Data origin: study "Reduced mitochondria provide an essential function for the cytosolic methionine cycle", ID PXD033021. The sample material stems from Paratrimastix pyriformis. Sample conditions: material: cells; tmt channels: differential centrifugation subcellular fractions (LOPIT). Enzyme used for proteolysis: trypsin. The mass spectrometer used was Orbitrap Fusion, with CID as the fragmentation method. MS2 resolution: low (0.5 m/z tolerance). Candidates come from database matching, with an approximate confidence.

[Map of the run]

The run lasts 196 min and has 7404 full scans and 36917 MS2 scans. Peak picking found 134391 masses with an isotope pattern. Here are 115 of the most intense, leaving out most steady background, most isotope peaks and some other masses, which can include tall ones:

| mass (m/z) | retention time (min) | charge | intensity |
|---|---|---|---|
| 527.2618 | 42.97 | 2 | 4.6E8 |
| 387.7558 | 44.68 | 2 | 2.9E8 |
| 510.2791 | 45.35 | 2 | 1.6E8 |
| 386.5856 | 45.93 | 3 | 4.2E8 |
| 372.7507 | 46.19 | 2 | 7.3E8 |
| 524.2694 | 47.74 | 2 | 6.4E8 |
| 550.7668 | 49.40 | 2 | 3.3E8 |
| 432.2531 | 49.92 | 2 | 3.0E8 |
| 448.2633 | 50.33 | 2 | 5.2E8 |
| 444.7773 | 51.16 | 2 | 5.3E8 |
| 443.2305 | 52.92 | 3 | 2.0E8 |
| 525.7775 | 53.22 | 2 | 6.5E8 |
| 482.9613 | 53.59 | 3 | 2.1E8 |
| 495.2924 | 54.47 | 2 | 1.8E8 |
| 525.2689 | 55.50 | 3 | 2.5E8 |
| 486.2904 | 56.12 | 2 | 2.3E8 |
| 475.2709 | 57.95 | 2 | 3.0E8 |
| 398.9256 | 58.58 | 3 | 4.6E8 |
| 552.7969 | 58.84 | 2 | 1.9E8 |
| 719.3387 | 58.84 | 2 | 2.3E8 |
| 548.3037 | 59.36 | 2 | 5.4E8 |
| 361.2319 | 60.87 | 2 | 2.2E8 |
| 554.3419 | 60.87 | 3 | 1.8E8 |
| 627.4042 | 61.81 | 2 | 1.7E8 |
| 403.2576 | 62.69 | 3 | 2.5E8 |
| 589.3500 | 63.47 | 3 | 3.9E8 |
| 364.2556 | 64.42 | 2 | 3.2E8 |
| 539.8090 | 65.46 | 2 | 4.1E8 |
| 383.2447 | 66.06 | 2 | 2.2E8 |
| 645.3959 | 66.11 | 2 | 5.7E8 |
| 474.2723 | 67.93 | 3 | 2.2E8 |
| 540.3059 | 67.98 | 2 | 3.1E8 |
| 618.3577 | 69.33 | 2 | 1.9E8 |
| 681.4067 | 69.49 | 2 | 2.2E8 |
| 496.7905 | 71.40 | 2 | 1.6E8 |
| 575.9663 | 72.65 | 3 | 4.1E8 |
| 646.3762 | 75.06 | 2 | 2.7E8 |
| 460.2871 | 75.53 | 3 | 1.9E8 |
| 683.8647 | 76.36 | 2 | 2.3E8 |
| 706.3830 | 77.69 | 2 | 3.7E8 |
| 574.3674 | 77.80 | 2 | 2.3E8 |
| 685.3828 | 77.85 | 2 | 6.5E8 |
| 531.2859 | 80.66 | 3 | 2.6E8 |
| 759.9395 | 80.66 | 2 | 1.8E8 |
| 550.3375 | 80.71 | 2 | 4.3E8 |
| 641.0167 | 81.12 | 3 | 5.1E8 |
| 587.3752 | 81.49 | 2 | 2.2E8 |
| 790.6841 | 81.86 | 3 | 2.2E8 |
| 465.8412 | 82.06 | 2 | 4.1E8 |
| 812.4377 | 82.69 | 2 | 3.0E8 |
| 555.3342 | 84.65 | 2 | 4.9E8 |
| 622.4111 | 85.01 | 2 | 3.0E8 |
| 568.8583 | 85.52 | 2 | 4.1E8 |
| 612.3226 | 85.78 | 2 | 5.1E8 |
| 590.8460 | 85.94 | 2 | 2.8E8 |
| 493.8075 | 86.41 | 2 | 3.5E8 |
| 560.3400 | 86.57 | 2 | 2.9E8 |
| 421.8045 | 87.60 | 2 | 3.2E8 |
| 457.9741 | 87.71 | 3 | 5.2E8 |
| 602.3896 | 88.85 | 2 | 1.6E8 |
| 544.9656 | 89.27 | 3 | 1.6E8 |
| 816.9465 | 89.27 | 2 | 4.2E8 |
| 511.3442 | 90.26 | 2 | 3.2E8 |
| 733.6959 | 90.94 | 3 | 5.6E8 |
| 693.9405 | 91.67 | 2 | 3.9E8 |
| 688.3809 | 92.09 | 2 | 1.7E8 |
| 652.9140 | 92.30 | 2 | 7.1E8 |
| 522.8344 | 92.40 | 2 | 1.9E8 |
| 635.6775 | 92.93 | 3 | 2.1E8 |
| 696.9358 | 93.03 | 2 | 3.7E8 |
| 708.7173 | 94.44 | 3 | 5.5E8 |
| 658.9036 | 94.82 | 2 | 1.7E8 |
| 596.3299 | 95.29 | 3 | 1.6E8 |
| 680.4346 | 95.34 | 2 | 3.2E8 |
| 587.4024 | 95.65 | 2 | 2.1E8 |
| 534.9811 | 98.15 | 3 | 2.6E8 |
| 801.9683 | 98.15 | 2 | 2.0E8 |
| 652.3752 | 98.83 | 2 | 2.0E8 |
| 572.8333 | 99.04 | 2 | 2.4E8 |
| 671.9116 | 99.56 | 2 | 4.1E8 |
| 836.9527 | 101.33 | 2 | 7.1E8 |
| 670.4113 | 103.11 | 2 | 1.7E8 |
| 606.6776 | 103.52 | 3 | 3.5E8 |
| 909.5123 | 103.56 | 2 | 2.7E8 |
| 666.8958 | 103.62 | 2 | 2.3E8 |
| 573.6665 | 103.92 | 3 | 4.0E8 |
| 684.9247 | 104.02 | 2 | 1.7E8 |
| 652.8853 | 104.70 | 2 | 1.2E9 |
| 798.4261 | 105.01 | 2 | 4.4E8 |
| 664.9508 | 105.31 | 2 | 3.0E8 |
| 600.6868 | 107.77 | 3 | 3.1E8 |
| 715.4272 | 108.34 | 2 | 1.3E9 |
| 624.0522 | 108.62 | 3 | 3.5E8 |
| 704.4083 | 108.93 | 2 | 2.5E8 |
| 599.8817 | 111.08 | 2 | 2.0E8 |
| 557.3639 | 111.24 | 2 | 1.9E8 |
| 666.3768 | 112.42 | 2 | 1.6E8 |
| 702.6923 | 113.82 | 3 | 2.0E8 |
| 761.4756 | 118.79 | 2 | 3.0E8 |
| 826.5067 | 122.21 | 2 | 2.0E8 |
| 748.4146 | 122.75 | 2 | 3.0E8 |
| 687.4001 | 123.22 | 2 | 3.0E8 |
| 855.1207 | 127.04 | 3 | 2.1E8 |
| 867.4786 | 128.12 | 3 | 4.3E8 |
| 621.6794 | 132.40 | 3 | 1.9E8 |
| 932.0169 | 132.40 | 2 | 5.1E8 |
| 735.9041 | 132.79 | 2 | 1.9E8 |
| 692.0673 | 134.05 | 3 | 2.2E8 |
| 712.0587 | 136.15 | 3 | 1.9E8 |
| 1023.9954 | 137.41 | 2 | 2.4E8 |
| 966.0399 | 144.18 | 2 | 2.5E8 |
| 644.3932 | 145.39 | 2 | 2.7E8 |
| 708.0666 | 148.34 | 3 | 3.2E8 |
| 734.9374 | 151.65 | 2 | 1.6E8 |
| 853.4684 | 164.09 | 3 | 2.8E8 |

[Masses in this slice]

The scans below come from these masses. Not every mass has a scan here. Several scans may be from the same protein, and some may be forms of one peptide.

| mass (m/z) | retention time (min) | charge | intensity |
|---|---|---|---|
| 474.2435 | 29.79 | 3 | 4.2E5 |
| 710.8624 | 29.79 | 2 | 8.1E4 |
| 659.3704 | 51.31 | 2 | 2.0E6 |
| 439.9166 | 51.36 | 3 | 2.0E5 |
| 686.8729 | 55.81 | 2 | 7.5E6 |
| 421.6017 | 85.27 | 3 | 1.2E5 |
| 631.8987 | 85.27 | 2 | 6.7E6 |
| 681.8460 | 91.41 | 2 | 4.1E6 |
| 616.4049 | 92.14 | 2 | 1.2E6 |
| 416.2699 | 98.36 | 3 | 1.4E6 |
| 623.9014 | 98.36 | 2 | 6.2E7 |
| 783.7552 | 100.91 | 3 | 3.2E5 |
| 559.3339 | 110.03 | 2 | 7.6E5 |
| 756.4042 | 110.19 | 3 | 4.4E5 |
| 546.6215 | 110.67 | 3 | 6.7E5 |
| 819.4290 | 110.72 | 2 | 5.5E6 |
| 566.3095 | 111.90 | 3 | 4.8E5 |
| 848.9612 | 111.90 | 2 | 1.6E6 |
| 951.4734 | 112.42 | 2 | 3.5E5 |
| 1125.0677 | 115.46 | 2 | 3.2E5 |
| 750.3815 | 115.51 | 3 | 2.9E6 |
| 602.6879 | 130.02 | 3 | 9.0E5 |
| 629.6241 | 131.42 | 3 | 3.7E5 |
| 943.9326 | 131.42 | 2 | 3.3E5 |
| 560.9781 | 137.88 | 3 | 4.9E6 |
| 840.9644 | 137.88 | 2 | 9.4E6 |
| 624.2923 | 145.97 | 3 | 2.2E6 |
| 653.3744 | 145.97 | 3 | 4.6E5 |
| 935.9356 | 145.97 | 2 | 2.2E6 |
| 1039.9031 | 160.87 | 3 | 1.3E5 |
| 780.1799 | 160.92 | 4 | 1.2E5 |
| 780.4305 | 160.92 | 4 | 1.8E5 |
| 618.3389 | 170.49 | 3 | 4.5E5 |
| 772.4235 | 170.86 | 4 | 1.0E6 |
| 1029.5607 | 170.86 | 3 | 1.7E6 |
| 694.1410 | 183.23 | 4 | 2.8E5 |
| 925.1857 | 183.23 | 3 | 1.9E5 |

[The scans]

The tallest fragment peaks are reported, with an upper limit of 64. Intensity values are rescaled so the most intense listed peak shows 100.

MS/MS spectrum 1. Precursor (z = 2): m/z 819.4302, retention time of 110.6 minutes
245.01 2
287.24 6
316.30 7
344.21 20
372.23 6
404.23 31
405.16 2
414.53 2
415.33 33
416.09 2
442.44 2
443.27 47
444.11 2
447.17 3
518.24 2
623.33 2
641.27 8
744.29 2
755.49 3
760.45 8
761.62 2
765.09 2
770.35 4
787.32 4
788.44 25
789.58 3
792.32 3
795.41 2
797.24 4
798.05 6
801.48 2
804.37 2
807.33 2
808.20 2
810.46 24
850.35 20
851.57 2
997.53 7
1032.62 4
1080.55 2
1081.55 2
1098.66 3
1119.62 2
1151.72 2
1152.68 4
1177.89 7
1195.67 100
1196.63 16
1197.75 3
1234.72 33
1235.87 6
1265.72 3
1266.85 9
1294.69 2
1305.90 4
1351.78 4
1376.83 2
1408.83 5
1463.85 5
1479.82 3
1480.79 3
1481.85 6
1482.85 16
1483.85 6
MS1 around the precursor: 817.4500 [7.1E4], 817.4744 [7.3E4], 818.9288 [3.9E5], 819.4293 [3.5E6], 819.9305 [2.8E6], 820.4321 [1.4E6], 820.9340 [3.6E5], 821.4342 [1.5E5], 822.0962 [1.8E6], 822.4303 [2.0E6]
Assignments:
b1 287.24
b2 344.21
y4 404.23
y4 M+1 405.16
a3 415.33
b3 443.27
b3 M+1 444.11
b5-H2O 623.33
b5 641.27
a6 760.45
b6-H2O 770.35
b6 788.44
b6 M+1 789.58
precursor-H2O++ 810.46
y8 850.35
y9 997.53
b8 1032.62
y10-H2O 1080.55
y10-NH3 1081.55
y10 1098.66
b9 1119.62
y11 1195.67
y11 M+1 1196.63
b10 1234.72
b10 M+1 1235.87
y12 1294.69
y13 1351.78
b12 1376.83
b13 1463.85
Matches:
* [+229.1629]-GGVPTFPFSDAASR, probability 99%
From: Acetyl-CoA synthetase (PAPYR_6378, A0ABQ8UIG0)

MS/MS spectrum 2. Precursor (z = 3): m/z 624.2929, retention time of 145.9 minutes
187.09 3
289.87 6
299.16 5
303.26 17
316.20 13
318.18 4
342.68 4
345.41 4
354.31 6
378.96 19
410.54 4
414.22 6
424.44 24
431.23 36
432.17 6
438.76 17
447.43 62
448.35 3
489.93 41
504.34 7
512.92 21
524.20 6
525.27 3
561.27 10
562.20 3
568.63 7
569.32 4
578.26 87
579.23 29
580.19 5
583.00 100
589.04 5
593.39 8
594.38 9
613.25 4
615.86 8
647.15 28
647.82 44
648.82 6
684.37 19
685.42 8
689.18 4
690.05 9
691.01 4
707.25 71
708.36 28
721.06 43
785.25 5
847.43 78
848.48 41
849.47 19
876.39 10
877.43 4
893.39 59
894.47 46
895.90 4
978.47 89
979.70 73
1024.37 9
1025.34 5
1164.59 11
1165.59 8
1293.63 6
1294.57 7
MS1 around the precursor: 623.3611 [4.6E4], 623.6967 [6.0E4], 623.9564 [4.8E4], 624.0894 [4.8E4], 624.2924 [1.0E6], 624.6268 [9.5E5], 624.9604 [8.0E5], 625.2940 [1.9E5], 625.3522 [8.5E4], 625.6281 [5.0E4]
Assignments:
y4++ 289.87
y2 303.26
y5++ 354.31
y3-NH3 414.22
b4++ 424.44
y3 431.23
y3 M+1 432.17
y6++ 447.43
b5++ 489.93
y7++ 512.92
b2 524.20
y4-NH3 561.27
y4-NH3 M+1 562.20
y4 578.26
y4 M+1 579.23
b6++ 583.00
y8++ 594.38
b7++ 647.15
b3 684.37
b3 M+1 685.42
y5 707.25
y5 M+1 708.36
b8++ 721.06
b4 847.43
b4 M+1 848.48
y6-NH3 876.39
y6-NH3 M+1 877.43
y6 893.39
b5 978.47
y7 1024.37
y7 M+1 1025.34
b6 1164.59
b6 M+1 1165.59
b7 1293.63
Matches:
* [+229.1629]-FFC[+57.0215]YMWEFQQR, probability 99%
From: Acetyl-CoA synthetase (PAPYR_6378, A0ABQ8UIG0)

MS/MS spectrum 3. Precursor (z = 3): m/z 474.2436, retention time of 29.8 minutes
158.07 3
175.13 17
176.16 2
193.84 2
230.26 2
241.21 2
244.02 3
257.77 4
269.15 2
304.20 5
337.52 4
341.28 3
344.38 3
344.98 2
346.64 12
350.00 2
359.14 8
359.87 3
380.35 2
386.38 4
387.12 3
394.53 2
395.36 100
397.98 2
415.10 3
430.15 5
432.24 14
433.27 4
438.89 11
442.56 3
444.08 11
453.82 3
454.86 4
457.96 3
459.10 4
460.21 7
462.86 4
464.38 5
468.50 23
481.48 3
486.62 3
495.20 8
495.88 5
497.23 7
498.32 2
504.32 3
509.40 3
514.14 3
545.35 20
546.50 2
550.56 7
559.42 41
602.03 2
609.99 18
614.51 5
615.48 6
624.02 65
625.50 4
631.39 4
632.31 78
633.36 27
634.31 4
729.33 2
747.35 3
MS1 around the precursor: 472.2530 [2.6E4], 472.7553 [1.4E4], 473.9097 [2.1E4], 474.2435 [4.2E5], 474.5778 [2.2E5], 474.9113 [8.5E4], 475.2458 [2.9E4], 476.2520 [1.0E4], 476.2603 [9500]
Assignments:
y1 175.13
y2 304.20
b4++ 395.36
y3 432.24
y3 M+1 433.27
b5++ 438.89
precursor-H2O+++ 468.50
y4 545.35
y4 M+1 546.50
b7++ 559.42
b8++ 624.02
y5 632.31
y5 M+1 633.36
y6 747.35
Matches:
* [+229.1629]-RQC[+57.0215]DSLQER, probability 99%
From: Uncharacterized protein (PAPYR_1427, A0ABQ8USX2)

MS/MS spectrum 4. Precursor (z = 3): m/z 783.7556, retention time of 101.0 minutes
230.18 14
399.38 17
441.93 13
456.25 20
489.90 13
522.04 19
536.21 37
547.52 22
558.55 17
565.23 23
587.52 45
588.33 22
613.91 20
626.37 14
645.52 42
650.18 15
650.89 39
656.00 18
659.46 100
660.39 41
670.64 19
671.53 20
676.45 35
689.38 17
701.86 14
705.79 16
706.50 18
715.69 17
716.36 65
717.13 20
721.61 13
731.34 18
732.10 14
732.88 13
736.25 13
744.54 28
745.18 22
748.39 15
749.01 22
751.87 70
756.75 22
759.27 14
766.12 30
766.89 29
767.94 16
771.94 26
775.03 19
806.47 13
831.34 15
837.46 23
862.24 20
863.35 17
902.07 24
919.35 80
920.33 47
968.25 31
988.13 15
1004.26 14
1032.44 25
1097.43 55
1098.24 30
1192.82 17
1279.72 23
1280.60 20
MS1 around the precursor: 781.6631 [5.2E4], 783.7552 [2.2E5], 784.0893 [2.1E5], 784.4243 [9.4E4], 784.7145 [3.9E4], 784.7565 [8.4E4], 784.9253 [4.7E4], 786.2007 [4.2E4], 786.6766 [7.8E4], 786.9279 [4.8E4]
Assignments:
b3++ or y4-NH3 399.38
b4++ 456.25
b5++ 536.21
y5 547.52
b1 587.52
b1 M+1 588.33
b7++ 659.46
y6 676.45
b8++ 716.36
b9++ 744.54
b11++ 837.46
b12++ 902.07
y9 919.35
y9 M+1 920.33
y10 1032.44
y11 1192.82
y12 1279.72
y12 M+1 1280.60
Matches:
* [+229.1629]-K[+229.1629]PILC[+57.0215]SC[+57.0215]IGGEEMLGAR, probability 99%
From: Acetyl-CoA synthetase (PAPYR_6378, A0ABQ8UIG0)

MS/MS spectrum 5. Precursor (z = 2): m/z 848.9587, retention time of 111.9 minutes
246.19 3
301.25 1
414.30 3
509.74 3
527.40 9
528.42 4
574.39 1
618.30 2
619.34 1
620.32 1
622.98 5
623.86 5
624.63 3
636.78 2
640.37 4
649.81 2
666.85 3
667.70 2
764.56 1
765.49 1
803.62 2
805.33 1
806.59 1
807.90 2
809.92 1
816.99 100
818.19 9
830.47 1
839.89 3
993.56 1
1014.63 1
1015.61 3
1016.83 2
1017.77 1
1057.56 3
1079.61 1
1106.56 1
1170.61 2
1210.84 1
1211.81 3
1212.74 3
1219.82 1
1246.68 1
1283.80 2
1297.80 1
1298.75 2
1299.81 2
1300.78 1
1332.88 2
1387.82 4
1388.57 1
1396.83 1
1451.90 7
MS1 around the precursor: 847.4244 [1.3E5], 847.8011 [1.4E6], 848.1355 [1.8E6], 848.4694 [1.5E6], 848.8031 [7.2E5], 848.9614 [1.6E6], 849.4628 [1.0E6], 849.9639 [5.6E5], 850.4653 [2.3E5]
Assignments:
y2 246.19
b2 414.30
b3 527.40
b3 M+1 528.42
b4 640.37
b5 803.62
precursor-H2O++ 839.89
y9 1057.56
y11 1283.80
b11 1451.90
Matches:
* [+229.1629]-AILIYM[+15.9949]ETVGDAR, probability 99%
From: Acetyl-CoA synthetase (PAPYR_6378, A0ABQ8UIG0)

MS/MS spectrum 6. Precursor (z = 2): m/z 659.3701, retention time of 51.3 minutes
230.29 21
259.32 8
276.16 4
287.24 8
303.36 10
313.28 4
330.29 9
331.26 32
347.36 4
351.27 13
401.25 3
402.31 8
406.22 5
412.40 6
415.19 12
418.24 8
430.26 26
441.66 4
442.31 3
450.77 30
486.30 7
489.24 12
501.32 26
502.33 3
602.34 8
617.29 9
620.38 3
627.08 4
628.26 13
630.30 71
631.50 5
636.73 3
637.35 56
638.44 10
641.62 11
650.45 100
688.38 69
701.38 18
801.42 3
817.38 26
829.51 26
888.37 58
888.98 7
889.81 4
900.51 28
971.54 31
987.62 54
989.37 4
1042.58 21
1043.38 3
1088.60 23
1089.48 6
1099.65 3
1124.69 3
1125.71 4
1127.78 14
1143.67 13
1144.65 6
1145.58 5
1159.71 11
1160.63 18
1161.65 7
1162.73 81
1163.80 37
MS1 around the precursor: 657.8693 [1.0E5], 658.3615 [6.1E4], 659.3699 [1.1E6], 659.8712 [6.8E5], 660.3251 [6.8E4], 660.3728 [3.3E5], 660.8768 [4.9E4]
Assignments:
y2 276.16
a1 303.36
b1 331.26
y4-NH3 401.25
a2 402.31
b2-H2O 412.40
y4 418.24
b2 430.26
y5 489.24
b3 501.32
b3 M+1 502.33
a4 602.34
y6 617.29
b4 630.30
precursor-H2O++ 650.45
y7 688.38
b5 701.38
y8 817.38
b6 829.51
y9 888.37
b7 900.51
b8 971.54
y10 987.62
b9 1042.58
b10-H2O 1125.71
b10 1143.67
b10 M+1 1144.65
Matches:
* [+229.1629]-TVAEAQAAATR, probability 99%
From: Acetyl-CoA synthetase (PAPYR_6378, A0ABQ8UIG0)

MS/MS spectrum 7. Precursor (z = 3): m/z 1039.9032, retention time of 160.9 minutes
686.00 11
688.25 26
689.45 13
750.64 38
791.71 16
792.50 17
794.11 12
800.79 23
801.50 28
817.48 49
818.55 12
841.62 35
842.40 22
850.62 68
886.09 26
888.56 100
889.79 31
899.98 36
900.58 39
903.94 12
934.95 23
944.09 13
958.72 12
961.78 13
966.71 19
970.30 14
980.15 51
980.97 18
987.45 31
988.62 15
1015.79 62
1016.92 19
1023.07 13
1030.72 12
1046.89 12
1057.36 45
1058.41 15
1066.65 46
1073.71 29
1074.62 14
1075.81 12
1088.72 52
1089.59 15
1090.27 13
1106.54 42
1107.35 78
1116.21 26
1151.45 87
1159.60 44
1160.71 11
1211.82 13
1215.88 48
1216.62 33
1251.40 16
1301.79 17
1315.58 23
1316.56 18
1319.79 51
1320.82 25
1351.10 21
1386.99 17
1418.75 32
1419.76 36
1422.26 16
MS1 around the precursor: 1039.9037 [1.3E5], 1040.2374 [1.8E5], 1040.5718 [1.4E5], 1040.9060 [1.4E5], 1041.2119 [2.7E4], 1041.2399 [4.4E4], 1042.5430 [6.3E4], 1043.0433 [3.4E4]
Compared with scan 6, the neutral mass is about 1799.96 Da heavier. Shared peaks include that scan's y7, y8, y9 and y10.
Assignments:
b11++ 686.00
y7 688.25
y7 M+1 689.45
y8 817.48
y8 M+1 818.55
b14++ 850.62
y9 888.56
b15++ 899.98
b16++ 980.15
y10 987.45
y10 M+1 988.62
b17++ 1015.79
y20++ 1023.07
b8 1073.71
b8 M+1 1074.62
y11 1088.72
y11 M+1 1089.59
b20++ 1151.45
y12 1159.60
y12 M+1 1160.71
b21++ 1215.88
b22++ 1251.40
b23++ 1315.58
y13 1319.79
y13 M+1 1320.82
b24++ 1351.10
y14 1418.75
b26++ 1422.26
Matches:
* [+229.1629]-RVLAAYGIPTVETVVC[+57.0215]ATVAEAQAAATR, probability 99%
From: Acetyl-CoA synthetase (PAPYR_6378, A0ABQ8UIG0)

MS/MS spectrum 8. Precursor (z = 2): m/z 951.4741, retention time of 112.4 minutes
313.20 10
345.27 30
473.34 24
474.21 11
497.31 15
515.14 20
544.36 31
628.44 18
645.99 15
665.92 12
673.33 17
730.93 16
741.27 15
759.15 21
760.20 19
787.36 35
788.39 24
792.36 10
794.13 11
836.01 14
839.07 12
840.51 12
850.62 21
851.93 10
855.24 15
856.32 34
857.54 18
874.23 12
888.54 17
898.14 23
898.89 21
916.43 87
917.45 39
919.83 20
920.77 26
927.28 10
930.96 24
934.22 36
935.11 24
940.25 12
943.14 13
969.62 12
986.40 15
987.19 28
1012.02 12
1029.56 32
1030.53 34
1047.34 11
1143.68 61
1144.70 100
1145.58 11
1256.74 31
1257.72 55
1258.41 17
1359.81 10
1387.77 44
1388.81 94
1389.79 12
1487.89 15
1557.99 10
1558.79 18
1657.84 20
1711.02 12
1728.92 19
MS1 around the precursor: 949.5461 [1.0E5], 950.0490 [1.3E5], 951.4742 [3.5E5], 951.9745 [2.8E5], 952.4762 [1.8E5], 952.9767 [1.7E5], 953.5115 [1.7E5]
Assignments:
y3 345.27
y4 473.34
b6-H2O 497.31
y5 544.36
y6 673.33
y7 787.36
y16++ 850.62
y8 916.43
y8 M+1 917.45
b10 986.40
y9 1029.56
y10 1143.68
y11 1256.74
y12 1387.77
Matches:
* SDVGGVMLNIENEAQVAR, probability 99%
From: Acetyl-CoA synthetase (PAPYR_6378, A0ABQ8UIG0)

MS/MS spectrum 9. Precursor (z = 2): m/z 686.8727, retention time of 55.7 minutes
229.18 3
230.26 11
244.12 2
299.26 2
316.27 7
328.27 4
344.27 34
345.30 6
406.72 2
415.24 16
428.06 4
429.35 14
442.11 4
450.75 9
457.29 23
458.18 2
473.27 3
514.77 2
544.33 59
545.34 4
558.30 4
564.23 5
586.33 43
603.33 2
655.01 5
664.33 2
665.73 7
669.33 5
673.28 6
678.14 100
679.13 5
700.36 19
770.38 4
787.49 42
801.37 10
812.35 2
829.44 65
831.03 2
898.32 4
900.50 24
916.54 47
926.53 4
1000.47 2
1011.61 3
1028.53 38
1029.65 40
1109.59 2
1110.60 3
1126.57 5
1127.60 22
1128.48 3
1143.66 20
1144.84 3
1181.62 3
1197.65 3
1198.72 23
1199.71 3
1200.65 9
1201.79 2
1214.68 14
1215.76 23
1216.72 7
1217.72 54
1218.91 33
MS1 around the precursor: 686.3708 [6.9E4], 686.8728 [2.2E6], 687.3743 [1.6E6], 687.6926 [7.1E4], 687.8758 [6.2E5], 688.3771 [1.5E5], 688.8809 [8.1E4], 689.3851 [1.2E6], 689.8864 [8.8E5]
Relative to scan 8, this peptide measures about 529.20 Da lighter. Recurring here: scan 8's y4, y5, y7, y8 and y9. Moved by the same mass: that scan's b10 to 457.29 (b2 here).
Assignments:
y2-NH3 229.18
a1 316.27
b1 344.27
a2 429.35
b2 457.29
b2 M+1 458.18
y4 473.27
y5 544.33
y5 M+1 545.34
a3 558.30
b3 586.33
precursor-H2O++ 678.14
b4 700.36
y7-NH3 770.38
y7 787.49
a5 801.37
b5-NH3 812.35
b5 829.44
b6 900.50
y8 916.54
b7 1028.53
y9 1029.65
b8-H2O 1109.59
b8-NH3 1110.60
b8 1127.60
b8 M+1 1128.48
b9-NH3 1181.62
b9 1198.72
b9 M+1 1199.71
Matches:
* [+229.1629]-NIENEAQVAR, probability 99%
From: Acetyl-CoA synthetase (PAPYR_6378, A0ABQ8UIG0)

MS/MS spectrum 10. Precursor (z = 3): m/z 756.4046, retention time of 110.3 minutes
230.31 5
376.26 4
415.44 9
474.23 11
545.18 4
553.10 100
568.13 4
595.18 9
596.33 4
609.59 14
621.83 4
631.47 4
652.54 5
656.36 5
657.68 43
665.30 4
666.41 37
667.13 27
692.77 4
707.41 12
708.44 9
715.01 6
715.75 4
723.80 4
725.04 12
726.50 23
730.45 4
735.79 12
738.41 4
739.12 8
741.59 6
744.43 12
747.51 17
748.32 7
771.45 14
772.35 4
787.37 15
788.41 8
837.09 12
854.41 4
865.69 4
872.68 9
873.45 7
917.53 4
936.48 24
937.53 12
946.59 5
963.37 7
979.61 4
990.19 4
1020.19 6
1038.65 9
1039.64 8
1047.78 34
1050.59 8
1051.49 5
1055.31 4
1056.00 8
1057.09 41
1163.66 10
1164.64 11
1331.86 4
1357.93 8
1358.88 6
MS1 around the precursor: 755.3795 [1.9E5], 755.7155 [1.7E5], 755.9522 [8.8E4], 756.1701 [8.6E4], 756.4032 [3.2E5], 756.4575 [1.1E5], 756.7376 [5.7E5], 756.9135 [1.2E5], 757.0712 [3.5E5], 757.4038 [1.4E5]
Assignments:
b3++ 415.44
b5++ 553.10
y5 595.18
y5 M+1 596.33
b6++ 609.59
b7-H2O++ 657.68
b7++ 666.41
b8++ 715.01
y6 726.50
b9++ 771.45
b10++ 837.09
b11++ 872.68
y8 936.48
y8 M+1 937.53
y9 1050.59
y9 M+1 1051.49
y10 1163.66
b7 1331.86
Matches:
* [+229.1629]-IK[+229.1629]EC[+57.0215]DINPLMAYADR, probability 99%
From: Acetyl-CoA synthetase (PAPYR_6378, A0ABQ8UIG0)

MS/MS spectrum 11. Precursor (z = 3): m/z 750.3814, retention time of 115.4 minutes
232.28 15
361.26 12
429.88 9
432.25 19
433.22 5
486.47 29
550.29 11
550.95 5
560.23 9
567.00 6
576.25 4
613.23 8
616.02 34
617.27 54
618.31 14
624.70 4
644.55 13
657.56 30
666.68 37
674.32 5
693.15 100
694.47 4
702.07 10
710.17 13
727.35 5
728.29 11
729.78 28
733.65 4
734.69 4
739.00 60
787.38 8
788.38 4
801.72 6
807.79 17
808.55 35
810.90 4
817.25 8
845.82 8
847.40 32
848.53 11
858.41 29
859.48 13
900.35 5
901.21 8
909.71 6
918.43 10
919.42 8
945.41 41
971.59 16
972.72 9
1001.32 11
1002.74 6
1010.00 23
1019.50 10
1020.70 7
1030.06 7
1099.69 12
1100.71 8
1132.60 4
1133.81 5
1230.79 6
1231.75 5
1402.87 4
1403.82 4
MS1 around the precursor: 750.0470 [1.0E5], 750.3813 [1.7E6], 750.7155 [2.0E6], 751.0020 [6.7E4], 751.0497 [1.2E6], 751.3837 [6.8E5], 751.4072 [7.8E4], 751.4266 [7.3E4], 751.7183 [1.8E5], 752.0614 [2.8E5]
Assignments:
y2 232.28
y3 361.26
b6++ 429.88
y4 432.25
y4 M+1 433.22
b7++ 486.47
b8++ 550.29
y5 560.23
y11-H2O++ 567.00
b9++ 616.02
y6 617.27
y6 M+1 618.31
b10-H2O++ 657.56
b10++ 666.68
b4 674.32
b11-H2O++ 693.15
b11++ 702.07
y7-H2O 728.29
b5 787.38
b13++ 817.25
y16++ or b14++ 845.82
y8 847.40
y8 M+1 848.53
b6 858.41
b6 M+1 859.48
b15++ 909.71
y9 918.43
b16++ 945.41
b7 971.59
b7 M+1 972.72
b17++ 1010.00
y10 1019.50
b8 1099.69
b8 M+1 1100.71
y11-H2O 1132.60
b9 1230.79
b9 M+1 1231.75
b11 1402.87
b11 M+1 1403.82
Matches:
* [+229.1629]-IESDLALQMTATEGQAEGR, probability 99%
From: Uncharacterized protein (PAPYR_1427, A0ABQ8USX2)

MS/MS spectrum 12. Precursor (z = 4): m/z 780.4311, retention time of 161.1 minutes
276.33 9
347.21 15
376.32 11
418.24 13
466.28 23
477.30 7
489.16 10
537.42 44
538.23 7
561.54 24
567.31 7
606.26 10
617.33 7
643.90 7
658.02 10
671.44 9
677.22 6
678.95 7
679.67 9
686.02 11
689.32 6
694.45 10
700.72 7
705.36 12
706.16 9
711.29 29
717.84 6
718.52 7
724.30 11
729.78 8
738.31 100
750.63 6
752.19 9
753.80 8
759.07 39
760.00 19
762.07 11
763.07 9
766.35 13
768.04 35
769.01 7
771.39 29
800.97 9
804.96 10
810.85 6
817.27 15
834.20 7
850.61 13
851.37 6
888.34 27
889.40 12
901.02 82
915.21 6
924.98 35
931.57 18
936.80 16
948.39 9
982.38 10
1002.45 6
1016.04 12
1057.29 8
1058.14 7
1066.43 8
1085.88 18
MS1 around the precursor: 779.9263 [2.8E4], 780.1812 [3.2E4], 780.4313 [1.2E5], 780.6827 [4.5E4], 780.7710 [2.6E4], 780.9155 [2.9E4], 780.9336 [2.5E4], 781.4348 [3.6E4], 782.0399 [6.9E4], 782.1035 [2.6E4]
Assignments:
y2 276.33
y3 347.21
y4 418.24
y5 489.16
b8++ 537.42
y6 617.33
b11++ 686.02
y15++ 759.07
b13++ or y16-H2O++ 800.97
y8 817.27
b14++ 850.61
y9 888.34
y9 M+1 889.40
b17++ 1016.04
b18++ 1066.43
Matches:
* [+229.1629]-RVLAAYGIPTVETVVC[+57.0215]ATVAEAQAAATR with an M+1 precursor, probability 99%
From: Acetyl-CoA synthetase (PAPYR_6378, A0ABQ8UIG0)

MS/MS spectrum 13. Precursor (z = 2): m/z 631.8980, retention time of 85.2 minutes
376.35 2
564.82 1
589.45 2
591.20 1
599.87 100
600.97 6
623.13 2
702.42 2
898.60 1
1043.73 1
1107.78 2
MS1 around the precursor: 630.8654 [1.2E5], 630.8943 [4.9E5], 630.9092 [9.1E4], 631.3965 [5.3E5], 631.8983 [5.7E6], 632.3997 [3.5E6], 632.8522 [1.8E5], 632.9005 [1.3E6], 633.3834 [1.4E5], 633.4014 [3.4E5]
Assignments:
y1 376.35
y3 589.45
precursor-H2O++ 623.13
Matches:
* [+229.1629]-AM[+15.9949]ILNVK[+229.1629], probability 90%
From: Acetyl-CoA synthetase (PAPYR_6378, A0ABQ8UIG0)

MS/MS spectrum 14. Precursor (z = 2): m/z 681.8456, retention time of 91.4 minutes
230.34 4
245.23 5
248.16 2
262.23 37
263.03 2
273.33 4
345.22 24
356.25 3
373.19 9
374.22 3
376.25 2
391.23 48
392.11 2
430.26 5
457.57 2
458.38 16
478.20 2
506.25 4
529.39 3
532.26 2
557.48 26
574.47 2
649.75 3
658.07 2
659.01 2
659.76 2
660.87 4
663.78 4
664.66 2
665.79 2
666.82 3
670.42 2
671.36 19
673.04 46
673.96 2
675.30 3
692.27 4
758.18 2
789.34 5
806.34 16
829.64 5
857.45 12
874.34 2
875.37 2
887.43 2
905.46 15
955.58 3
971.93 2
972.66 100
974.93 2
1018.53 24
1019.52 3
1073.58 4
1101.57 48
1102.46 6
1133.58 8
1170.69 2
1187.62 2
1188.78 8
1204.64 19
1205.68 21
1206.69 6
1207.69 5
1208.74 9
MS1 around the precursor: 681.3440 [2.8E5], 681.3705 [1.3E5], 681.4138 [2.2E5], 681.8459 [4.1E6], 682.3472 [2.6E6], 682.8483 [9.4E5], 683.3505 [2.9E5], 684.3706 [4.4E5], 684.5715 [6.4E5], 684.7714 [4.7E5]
Assignments:
y2 262.23
b1 345.22
y3-H2O 373.19
y3 391.23
y3 M+1 392.11
a2 430.26
b2 458.38
y4 506.25
a3 529.39
b3 557.48
b4 671.36
precursor-H2O++ 673.04
y5-NH3 675.30
y5 692.27
y6-NH3 789.34
y6 806.34
b5 857.45
y7-H2O 887.43
y7 905.46
b6-NH3 955.58
b6 972.66
y8 1018.53
y8 M+1 1019.52
a7 1073.58
b7 1101.57
b7 M+1 1102.46
b8-H2O 1170.69
Matches:
* [+229.1629]-DLVNWDESR, probability 99%
From: Uncharacterized protein (PAPYR_1427, A0ABQ8USX2)

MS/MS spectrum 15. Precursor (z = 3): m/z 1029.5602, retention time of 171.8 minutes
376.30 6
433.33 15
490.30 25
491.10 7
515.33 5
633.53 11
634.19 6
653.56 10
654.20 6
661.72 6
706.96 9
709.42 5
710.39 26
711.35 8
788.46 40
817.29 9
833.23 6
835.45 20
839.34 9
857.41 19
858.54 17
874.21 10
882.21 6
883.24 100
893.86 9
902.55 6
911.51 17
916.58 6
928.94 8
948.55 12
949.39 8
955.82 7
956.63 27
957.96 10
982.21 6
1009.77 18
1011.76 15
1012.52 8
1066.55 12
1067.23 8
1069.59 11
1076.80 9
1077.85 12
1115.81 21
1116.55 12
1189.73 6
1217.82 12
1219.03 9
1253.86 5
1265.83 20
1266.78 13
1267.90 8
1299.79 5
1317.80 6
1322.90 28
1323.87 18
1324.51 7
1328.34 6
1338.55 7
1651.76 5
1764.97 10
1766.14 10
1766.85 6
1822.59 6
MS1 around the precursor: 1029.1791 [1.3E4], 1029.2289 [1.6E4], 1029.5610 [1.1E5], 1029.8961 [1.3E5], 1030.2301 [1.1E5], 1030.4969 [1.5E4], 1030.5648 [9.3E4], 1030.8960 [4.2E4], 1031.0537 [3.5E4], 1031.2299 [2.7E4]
Assignments:
y1 376.30
y2 433.33
y3 490.30
y10++ 633.53
y12-H2O++ 709.42
y5 710.39
y5 M+1 711.35
b5 835.45
y6 857.41
b14-H2O++ 874.21
b14++ 883.24
b15-H2O++ 902.55
b15++ 911.51
b6 948.55
b6 M+1 949.39
y16++ 955.82
y7 956.63
b17++ 1009.77
b18++ 1066.55
y8 1069.59
b19++ 1115.81
b21++ 1217.82
y10 1265.83
y10 M+1 1266.78
y11 1322.90
y11 M+1 1323.87
b13 1651.76
b14 1764.97
b14 M+1 1766.14
Matches:
* [+229.1629]-SYELLLGATC[+57.0215]DAQLGPVIVFGYGGK[+229.1629], probability 99%
From: Acetyl-CoA synthetase (PAPYR_6378, A0ABQ8UIG0)

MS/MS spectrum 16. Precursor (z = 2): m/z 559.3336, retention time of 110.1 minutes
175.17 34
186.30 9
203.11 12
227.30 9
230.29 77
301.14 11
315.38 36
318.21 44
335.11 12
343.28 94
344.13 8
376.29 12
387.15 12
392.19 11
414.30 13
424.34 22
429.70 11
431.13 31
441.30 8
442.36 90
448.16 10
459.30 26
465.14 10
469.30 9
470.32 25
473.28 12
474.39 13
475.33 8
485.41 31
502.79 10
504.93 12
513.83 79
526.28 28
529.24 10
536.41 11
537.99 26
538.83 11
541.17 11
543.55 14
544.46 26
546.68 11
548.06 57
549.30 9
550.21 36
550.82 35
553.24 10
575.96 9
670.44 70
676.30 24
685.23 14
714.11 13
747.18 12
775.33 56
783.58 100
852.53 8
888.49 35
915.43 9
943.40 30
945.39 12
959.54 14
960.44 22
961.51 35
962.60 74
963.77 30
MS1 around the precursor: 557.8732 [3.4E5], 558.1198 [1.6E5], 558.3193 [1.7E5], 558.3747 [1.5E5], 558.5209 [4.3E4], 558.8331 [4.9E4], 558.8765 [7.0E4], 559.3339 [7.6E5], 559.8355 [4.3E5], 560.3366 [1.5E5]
Assignments:
y1 175.17
a1 315.38
y2 335.11
b1 343.28
a2 414.30
b2-H2O 424.34
b2 442.36
y3 448.16
precursor-H2O++ 550.21
b4 670.44
y5 676.30
y6 775.33
b5 783.58
Matches:
* [+229.1629]-LVDILC[+57.0215]R, probability 60%
* something else, probability 40%
From: Acetyl-CoA synthetase (PAPYR_6378, A0ABQ8UIG0), if the peptide is right

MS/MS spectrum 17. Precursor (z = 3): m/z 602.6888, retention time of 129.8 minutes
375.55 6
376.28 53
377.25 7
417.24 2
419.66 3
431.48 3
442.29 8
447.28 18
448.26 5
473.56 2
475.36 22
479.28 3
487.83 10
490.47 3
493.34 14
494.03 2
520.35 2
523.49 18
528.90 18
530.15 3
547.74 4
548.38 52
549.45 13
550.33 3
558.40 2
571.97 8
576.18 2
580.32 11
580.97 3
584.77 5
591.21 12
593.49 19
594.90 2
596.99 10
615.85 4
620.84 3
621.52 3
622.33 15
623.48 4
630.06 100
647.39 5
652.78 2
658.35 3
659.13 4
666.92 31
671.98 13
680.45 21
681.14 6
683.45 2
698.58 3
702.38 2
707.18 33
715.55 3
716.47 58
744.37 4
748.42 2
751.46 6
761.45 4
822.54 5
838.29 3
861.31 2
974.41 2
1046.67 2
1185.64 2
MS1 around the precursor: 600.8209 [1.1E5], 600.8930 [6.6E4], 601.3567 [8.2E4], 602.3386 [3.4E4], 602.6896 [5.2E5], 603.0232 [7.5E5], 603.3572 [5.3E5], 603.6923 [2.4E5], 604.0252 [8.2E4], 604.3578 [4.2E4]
Assignments:
y1 376.28
y1 M+1 377.25
y2 447.28
y2 M+1 448.26
b6++ 487.83
b7++ 523.49
y3 548.38
y3 M+1 549.45
b8++ 580.32
precursor-H2O+++ 596.99
b9++ 630.06
y4 647.39
y10++ 658.35
b10++ 680.45
b11-H2O++ 707.18
b4 748.42
y5 761.45
b6 974.41
Matches:
* [+229.1629]-AW[+3.9949]EQILANVTAK[+229.1629], probability 80%
* something else, probability 20%
From: Acetyl-CoA synthetase (PAPYR_6378, A0ABQ8UIG0), if the peptide is right

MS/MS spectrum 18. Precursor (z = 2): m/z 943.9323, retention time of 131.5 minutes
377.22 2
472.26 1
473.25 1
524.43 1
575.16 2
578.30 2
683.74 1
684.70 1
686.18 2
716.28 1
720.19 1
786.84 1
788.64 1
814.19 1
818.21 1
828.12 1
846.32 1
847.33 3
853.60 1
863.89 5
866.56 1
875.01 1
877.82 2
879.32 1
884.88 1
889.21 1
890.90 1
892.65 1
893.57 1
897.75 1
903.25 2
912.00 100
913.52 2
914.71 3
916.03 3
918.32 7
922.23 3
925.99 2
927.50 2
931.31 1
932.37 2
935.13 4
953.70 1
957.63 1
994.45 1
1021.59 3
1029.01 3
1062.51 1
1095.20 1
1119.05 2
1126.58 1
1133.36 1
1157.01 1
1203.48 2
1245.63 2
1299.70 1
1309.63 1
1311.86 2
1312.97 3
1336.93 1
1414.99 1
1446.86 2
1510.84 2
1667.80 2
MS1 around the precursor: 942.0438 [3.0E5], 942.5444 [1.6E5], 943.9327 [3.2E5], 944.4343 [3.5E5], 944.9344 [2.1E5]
Assignments:
b1 377.22
y4 578.30
b4 847.33
precursor-H2O++ 935.13
Matches:
* [+229.1629]-FFC[+57.0215]YM[+15.9949]WEFQQR, probability 90%
From: Acetyl-CoA synthetase (PAPYR_6378, A0ABQ8UIG0)

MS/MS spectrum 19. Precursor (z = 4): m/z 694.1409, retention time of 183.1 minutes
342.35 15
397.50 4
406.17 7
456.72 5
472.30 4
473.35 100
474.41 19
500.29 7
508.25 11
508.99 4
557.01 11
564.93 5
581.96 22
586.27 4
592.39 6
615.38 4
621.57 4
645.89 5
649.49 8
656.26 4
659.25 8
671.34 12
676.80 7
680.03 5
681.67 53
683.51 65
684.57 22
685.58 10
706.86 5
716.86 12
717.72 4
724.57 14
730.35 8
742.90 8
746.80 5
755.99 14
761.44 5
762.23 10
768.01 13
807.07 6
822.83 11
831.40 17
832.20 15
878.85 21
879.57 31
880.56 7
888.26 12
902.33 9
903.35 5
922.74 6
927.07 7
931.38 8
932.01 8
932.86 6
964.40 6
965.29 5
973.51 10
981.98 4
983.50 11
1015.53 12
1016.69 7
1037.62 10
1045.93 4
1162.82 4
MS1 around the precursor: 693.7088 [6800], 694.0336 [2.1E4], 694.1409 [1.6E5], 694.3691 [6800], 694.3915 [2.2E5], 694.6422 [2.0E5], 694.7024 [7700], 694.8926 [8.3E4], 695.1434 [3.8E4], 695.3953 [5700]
Assignments:
y4++ 342.35
y2 473.35
y2 M+1 474.41
y7++ 500.29
y8++ 557.01
b8++ 581.96
y10++ 671.34
b10++ 681.67
y4 683.51
y4 M+1 684.57
y11++ 706.86
b11++ 716.86
y12++ 742.90
b13++ 831.40
b14++ 888.26
b6 902.33
b6 M+1 903.35
b16++ 981.98
b7 1015.53
b7 M+1 1016.69
b8 1162.82
Matches:
* [+229.1629]-VDTIDELFQAAQTLSTQPLPK[+229.1629], probability 99%
From: Acetyl-CoA synthetase (PAPYR_6378, A0ABQ8UIG0)

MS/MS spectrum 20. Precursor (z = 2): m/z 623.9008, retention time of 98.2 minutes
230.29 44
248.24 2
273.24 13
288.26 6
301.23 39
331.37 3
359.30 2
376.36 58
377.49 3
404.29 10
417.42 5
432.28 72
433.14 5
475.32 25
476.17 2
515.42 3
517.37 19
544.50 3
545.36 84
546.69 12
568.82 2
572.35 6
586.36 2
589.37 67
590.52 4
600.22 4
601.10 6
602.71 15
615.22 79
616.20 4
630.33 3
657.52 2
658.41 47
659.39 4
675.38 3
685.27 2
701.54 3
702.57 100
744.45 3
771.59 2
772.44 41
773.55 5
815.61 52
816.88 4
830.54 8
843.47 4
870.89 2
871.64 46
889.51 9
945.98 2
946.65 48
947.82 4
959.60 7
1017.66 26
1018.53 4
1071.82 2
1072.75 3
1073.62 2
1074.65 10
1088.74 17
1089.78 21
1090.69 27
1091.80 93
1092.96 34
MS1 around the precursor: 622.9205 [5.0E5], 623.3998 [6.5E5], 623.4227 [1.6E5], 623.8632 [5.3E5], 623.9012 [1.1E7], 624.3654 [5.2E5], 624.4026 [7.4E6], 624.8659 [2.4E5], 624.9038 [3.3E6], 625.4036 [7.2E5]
Assignments:
a1 273.24
b1 301.23
y1-NH3 359.30
y1 376.36
y1 M+1 377.49
a2 404.29
b2 432.28
b2 M+1 433.14
y2 475.32
y2 M+1 476.17
a3 517.37
b3 545.36
y3-NH3 572.35
y3 589.37
y3 M+1 590.52
precursor-H2O++ 615.22
b4 658.41
b4 M+1 659.39
y4 702.57
a5 744.45
b5 772.44
b5 M+1 773.55
y5 815.61
b6 871.64
y6 946.65
y6 M+1 947.82
Matches:
* [+229.1629]-AMILNVK[+229.1629], probability 99%
From: Acetyl-CoA synthetase (PAPYR_6378, A0ABQ8UIG0)

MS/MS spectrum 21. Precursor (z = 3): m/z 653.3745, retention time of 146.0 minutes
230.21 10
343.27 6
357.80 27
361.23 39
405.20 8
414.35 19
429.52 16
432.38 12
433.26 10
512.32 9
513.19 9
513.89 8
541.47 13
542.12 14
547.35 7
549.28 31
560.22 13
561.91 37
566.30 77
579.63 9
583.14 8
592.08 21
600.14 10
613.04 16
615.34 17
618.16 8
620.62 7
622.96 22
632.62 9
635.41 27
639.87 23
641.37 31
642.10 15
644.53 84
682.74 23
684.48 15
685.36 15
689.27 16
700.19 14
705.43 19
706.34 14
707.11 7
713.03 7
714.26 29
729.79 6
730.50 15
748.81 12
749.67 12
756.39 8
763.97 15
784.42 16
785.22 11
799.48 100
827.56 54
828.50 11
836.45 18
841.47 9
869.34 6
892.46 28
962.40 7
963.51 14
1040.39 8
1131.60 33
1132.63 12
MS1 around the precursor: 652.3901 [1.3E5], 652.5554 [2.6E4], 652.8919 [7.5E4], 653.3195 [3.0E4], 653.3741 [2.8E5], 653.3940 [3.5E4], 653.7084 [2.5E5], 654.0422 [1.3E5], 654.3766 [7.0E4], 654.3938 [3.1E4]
Assignments:
y2-H2O 343.27
y2 361.23
y3 432.38
b8++ 512.32
y4 560.22
b9++ 561.91
y9++ 566.30
b4 615.34
y10++ 622.96
b10++ 635.41
y5 689.27
b11++ 700.19
y12-H2O++ 713.03
b12++ 763.97
b13++ 799.48
b6 827.56
b6 M+1 828.50
y6 836.45
b14++ 892.46
y9 1131.60
y9 M+1 1132.63
Matches:
* [+229.1629]-SAQVVLPVVFEQAWR, probability 99%
From: Uncharacterized protein (PAPYR_1427, A0ABQ8USX2)

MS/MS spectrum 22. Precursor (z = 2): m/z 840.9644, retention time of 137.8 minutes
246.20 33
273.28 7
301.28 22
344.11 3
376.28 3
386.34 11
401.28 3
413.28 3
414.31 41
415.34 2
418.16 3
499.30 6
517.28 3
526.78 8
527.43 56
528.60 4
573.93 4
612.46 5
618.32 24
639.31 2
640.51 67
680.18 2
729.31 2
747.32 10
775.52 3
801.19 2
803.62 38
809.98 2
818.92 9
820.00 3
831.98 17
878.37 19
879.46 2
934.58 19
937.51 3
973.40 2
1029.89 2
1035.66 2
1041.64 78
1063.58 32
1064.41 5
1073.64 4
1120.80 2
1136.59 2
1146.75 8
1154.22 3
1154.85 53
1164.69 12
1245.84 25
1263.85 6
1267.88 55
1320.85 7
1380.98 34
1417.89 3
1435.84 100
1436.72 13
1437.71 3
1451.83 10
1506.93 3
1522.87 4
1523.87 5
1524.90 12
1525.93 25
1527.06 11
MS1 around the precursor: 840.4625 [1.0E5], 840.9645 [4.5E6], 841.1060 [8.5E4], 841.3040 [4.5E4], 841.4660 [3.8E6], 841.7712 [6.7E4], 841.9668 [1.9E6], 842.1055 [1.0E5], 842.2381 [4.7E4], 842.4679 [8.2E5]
Relative to scan 5, this peptide measures about 15.99 Da lighter. Shared peaks include that scan's b2, b3, b4, b5 and y2. Moved by the same mass: scan 5's b11 to 1435.84, y9 to 1041.64, y11 to 1267.88.
Assignments:
y2 246.20
a1 273.28
b1 301.28
y3-NH3 344.11
a2 386.34
y4-NH3 401.28
b2 414.31
b2 M+1 415.34
y4 418.16
y5 517.28
b3 527.43
b3 M+1 528.60
a4 612.46
y6 618.32
b4 640.51
y7-H2O 729.31
y7 747.32
a5 775.52
b5 803.62
precursor-H2O++ 831.98
y8 878.37
y8 M+1 879.46
b6 934.58
a7 1035.66
y9 1041.64
b7 1063.58
b7 M+1 1064.41
y10-H2O 1136.59
b8-H2O 1146.75
b8 1164.69
b9-H2O 1245.84
b9 1263.85
y11 1267.88
b10 1320.85
y12 1380.98
b11-H2O 1417.89
b11 1435.84
b11 M+1 1436.72
b12 1506.93
Matches:
* [+229.1629]-AILIYMETVGDAR, probability 99%
From: Acetyl-CoA synthetase (PAPYR_6378, A0ABQ8UIG0)

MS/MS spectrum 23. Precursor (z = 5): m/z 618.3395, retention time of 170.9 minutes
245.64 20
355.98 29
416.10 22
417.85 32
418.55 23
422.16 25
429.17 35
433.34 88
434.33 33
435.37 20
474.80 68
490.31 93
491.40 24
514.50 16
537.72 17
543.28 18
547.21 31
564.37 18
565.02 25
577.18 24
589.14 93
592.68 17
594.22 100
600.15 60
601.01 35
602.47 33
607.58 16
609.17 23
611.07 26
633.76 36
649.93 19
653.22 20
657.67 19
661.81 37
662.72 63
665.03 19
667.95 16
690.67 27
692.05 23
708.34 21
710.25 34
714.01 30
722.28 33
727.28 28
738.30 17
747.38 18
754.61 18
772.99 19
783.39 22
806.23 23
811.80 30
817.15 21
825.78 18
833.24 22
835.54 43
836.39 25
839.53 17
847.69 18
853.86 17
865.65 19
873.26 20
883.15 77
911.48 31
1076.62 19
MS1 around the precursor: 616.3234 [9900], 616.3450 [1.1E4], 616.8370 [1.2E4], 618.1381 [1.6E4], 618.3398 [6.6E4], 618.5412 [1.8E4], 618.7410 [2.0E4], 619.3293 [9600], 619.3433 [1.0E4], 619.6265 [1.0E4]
Assignments:
y3++ 245.64
y5++ 355.98
y2 433.34
y2 M+1 434.33
y3 490.31
y3 M+1 491.40
b3 609.17
y4 653.22
y5 710.25
b4 722.28
b5 835.54
b5 M+1 836.39
y6-H2O 839.53
b14++ 883.15
b15++ 911.48
b8 1076.62
Matches:
* [+229.1629]-SYELLLGATC[+57.0215]DAQLGPVIVFGYGGK[+229.1629] with an M+1 precursor, probability 90%
From: Acetyl-CoA synthetase (PAPYR_6378, A0ABQ8UIG0)

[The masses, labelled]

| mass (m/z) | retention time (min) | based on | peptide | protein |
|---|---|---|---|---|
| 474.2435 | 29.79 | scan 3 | [+229.1629]-RQC[+57.0215]DSLQER | Uncharacterized protein (A0ABQ8USX2) |
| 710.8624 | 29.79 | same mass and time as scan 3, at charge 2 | [+229.1629]-RQC[+57.0215]DSLQER | Uncharacterized protein (A0ABQ8USX2) |
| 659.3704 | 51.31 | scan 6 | [+229.1629]-TVAEAQAAATR | Acetyl-CoA synthetase (A0ABQ8UIG0) |
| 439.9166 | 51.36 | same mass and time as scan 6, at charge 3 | [+229.1629]-TVAEAQAAATR | Acetyl-CoA synthetase (A0ABQ8UIG0) |
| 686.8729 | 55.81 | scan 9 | [+229.1629]-NIENEAQVAR | Acetyl-CoA synthetase (A0ABQ8UIG0) |
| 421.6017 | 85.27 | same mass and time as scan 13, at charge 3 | [+229.1629]-AM[+15.9949]ILNVK[+229.1629] | Acetyl-CoA synthetase (A0ABQ8UIG0) |
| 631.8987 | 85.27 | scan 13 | [+229.1629]-AM[+15.9949]ILNVK[+229.1629] | Acetyl-CoA synthetase (A0ABQ8UIG0) |
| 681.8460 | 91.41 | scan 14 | [+229.1629]-DLVNWDESR | Uncharacterized protein (A0ABQ8USX2) |
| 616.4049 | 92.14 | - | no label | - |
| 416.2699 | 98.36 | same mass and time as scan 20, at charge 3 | [+229.1629]-AMILNVK[+229.1629] | Acetyl-CoA synthetase (A0ABQ8UIG0) |
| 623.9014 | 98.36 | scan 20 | [+229.1629]-AMILNVK[+229.1629] | Acetyl-CoA synthetase (A0ABQ8UIG0) |
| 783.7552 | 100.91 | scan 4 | [+229.1629]-K[+229.1629]PILC[+57.0215]SC[+57.0215]IGGEEMLGAR | Acetyl-CoA synthetase (A0ABQ8UIG0) |
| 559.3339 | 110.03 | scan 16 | [+229.1629]-LVDILC[+57.0215]R (uncertain) | Acetyl-CoA synthetase (A0ABQ8UIG0), if the peptide is right |
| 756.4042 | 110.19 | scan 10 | [+229.1629]-IK[+229.1629]EC[+57.0215]DINPLMAYADR | Acetyl-CoA synthetase (A0ABQ8UIG0) |
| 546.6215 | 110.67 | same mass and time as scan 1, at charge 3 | [+229.1629]-GGVPTFPFSDAASR | Acetyl-CoA synthetase (A0ABQ8UIG0) |
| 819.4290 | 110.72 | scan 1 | [+229.1629]-GGVPTFPFSDAASR | Acetyl-CoA synthetase (A0ABQ8UIG0) |
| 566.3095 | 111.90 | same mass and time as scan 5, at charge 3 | [+229.1629]-AILIYM[+15.9949]ETVGDAR | Acetyl-CoA synthetase (A0ABQ8UIG0) |
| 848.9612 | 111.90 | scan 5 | [+229.1629]-AILIYM[+15.9949]ETVGDAR | Acetyl-CoA synthetase (A0ABQ8UIG0) |
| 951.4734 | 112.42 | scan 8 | SDVGGVMLNIENEAQVAR | Acetyl-CoA synthetase (A0ABQ8UIG0) |
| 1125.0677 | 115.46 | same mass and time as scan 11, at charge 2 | [+229.1629]-IESDLALQMTATEGQAEGR | Uncharacterized protein (A0ABQ8USX2) |
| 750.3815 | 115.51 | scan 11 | [+229.1629]-IESDLALQMTATEGQAEGR | Uncharacterized protein (A0ABQ8USX2) |
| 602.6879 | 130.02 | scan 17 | [+229.1629]-AW[+3.9949]EQILANVTAK[+229.1629] (uncertain) | Acetyl-CoA synthetase (A0ABQ8UIG0), if the peptide is right |
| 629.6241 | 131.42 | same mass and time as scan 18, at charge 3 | [+229.1629]-FFC[+57.0215]YM[+15.9949]WEFQQR | Acetyl-CoA synthetase (A0ABQ8UIG0) |
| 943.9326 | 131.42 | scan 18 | [+229.1629]-FFC[+57.0215]YM[+15.9949]WEFQQR | Acetyl-CoA synthetase (A0ABQ8UIG0) |
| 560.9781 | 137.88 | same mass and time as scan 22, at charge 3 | [+229.1629]-AILIYMETVGDAR | Acetyl-CoA synthetase (A0ABQ8UIG0) |
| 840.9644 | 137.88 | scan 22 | [+229.1629]-AILIYMETVGDAR | Acetyl-CoA synthetase (A0ABQ8UIG0) |
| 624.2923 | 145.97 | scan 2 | [+229.1629]-FFC[+57.0215]YMWEFQQR | Acetyl-CoA synthetase (A0ABQ8UIG0) |
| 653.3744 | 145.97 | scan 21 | [+229.1629]-SAQVVLPVVFEQAWR | Uncharacterized protein (A0ABQ8USX2) |
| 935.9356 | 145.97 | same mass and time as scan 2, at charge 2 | [+229.1629]-FFC[+57.0215]YMWEFQQR | Acetyl-CoA synthetase (A0ABQ8UIG0) |
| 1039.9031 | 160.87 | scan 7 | [+229.1629]-RVLAAYGIPTVETVVC[+57.0215]ATVAEAQAAATR | Acetyl-CoA synthetase (A0ABQ8UIG0) |
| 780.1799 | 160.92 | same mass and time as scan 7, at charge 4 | [+229.1629]-RVLAAYGIPTVETVVC[+57.0215]ATVAEAQAAATR | Acetyl-CoA synthetase (A0ABQ8UIG0) |
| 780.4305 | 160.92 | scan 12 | [+229.1629]-RVLAAYGIPTVETVVC[+57.0215]ATVAEAQAAATR with an M+1 precursor | Acetyl-CoA synthetase (A0ABQ8UIG0) |
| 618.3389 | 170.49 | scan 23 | [+229.1629]-SYELLLGATC[+57.0215]DAQLGPVIVFGYGGK[+229.1629] with an M+1 precursor | Acetyl-CoA synthetase (A0ABQ8UIG0) |
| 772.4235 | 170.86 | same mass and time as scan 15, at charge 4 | [+229.1629]-SYELLLGATC[+57.0215]DAQLGPVIVFGYGGK[+229.1629] | Acetyl-CoA synthetase (A0ABQ8UIG0) |
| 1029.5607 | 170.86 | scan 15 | [+229.1629]-SYELLLGATC[+57.0215]DAQLGPVIVFGYGGK[+229.1629] | Acetyl-CoA synthetase (A0ABQ8UIG0) |
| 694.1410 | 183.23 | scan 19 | [+229.1629]-VDTIDELFQAAQTLSTQPLPK[+229.1629] | Acetyl-CoA synthetase (A0ABQ8UIG0) |
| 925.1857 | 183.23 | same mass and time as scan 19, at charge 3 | [+229.1629]-VDTIDELFQAAQTLSTQPLPK[+229.1629] | Acetyl-CoA synthetase (A0ABQ8UIG0) |

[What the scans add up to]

- Scans 1, 2, 4, 5, 6, 7, 8, 9, 10, 12, 13, 15, 18, 19, 20, 22 and 23: 12 peptides of Acetyl-CoA synthetase (PAPYR_6378, A0ABQ8UIG0). These scans cover residues 28-34, 212-224, 280-300, 408-424, 430-454, 501-528, 546-563, 594-618 and 682-696 of its 901 residues. Scans 16 and 17 may belong here too.
- Scans 3, 11, 14 and 21: 4 peptides of Uncharacterized protein (PAPYR_1427, A0ABQ8USX2). These scans cover residues 315-323, 432-446, 786-794 and 1097-1115 of its 1196 residues.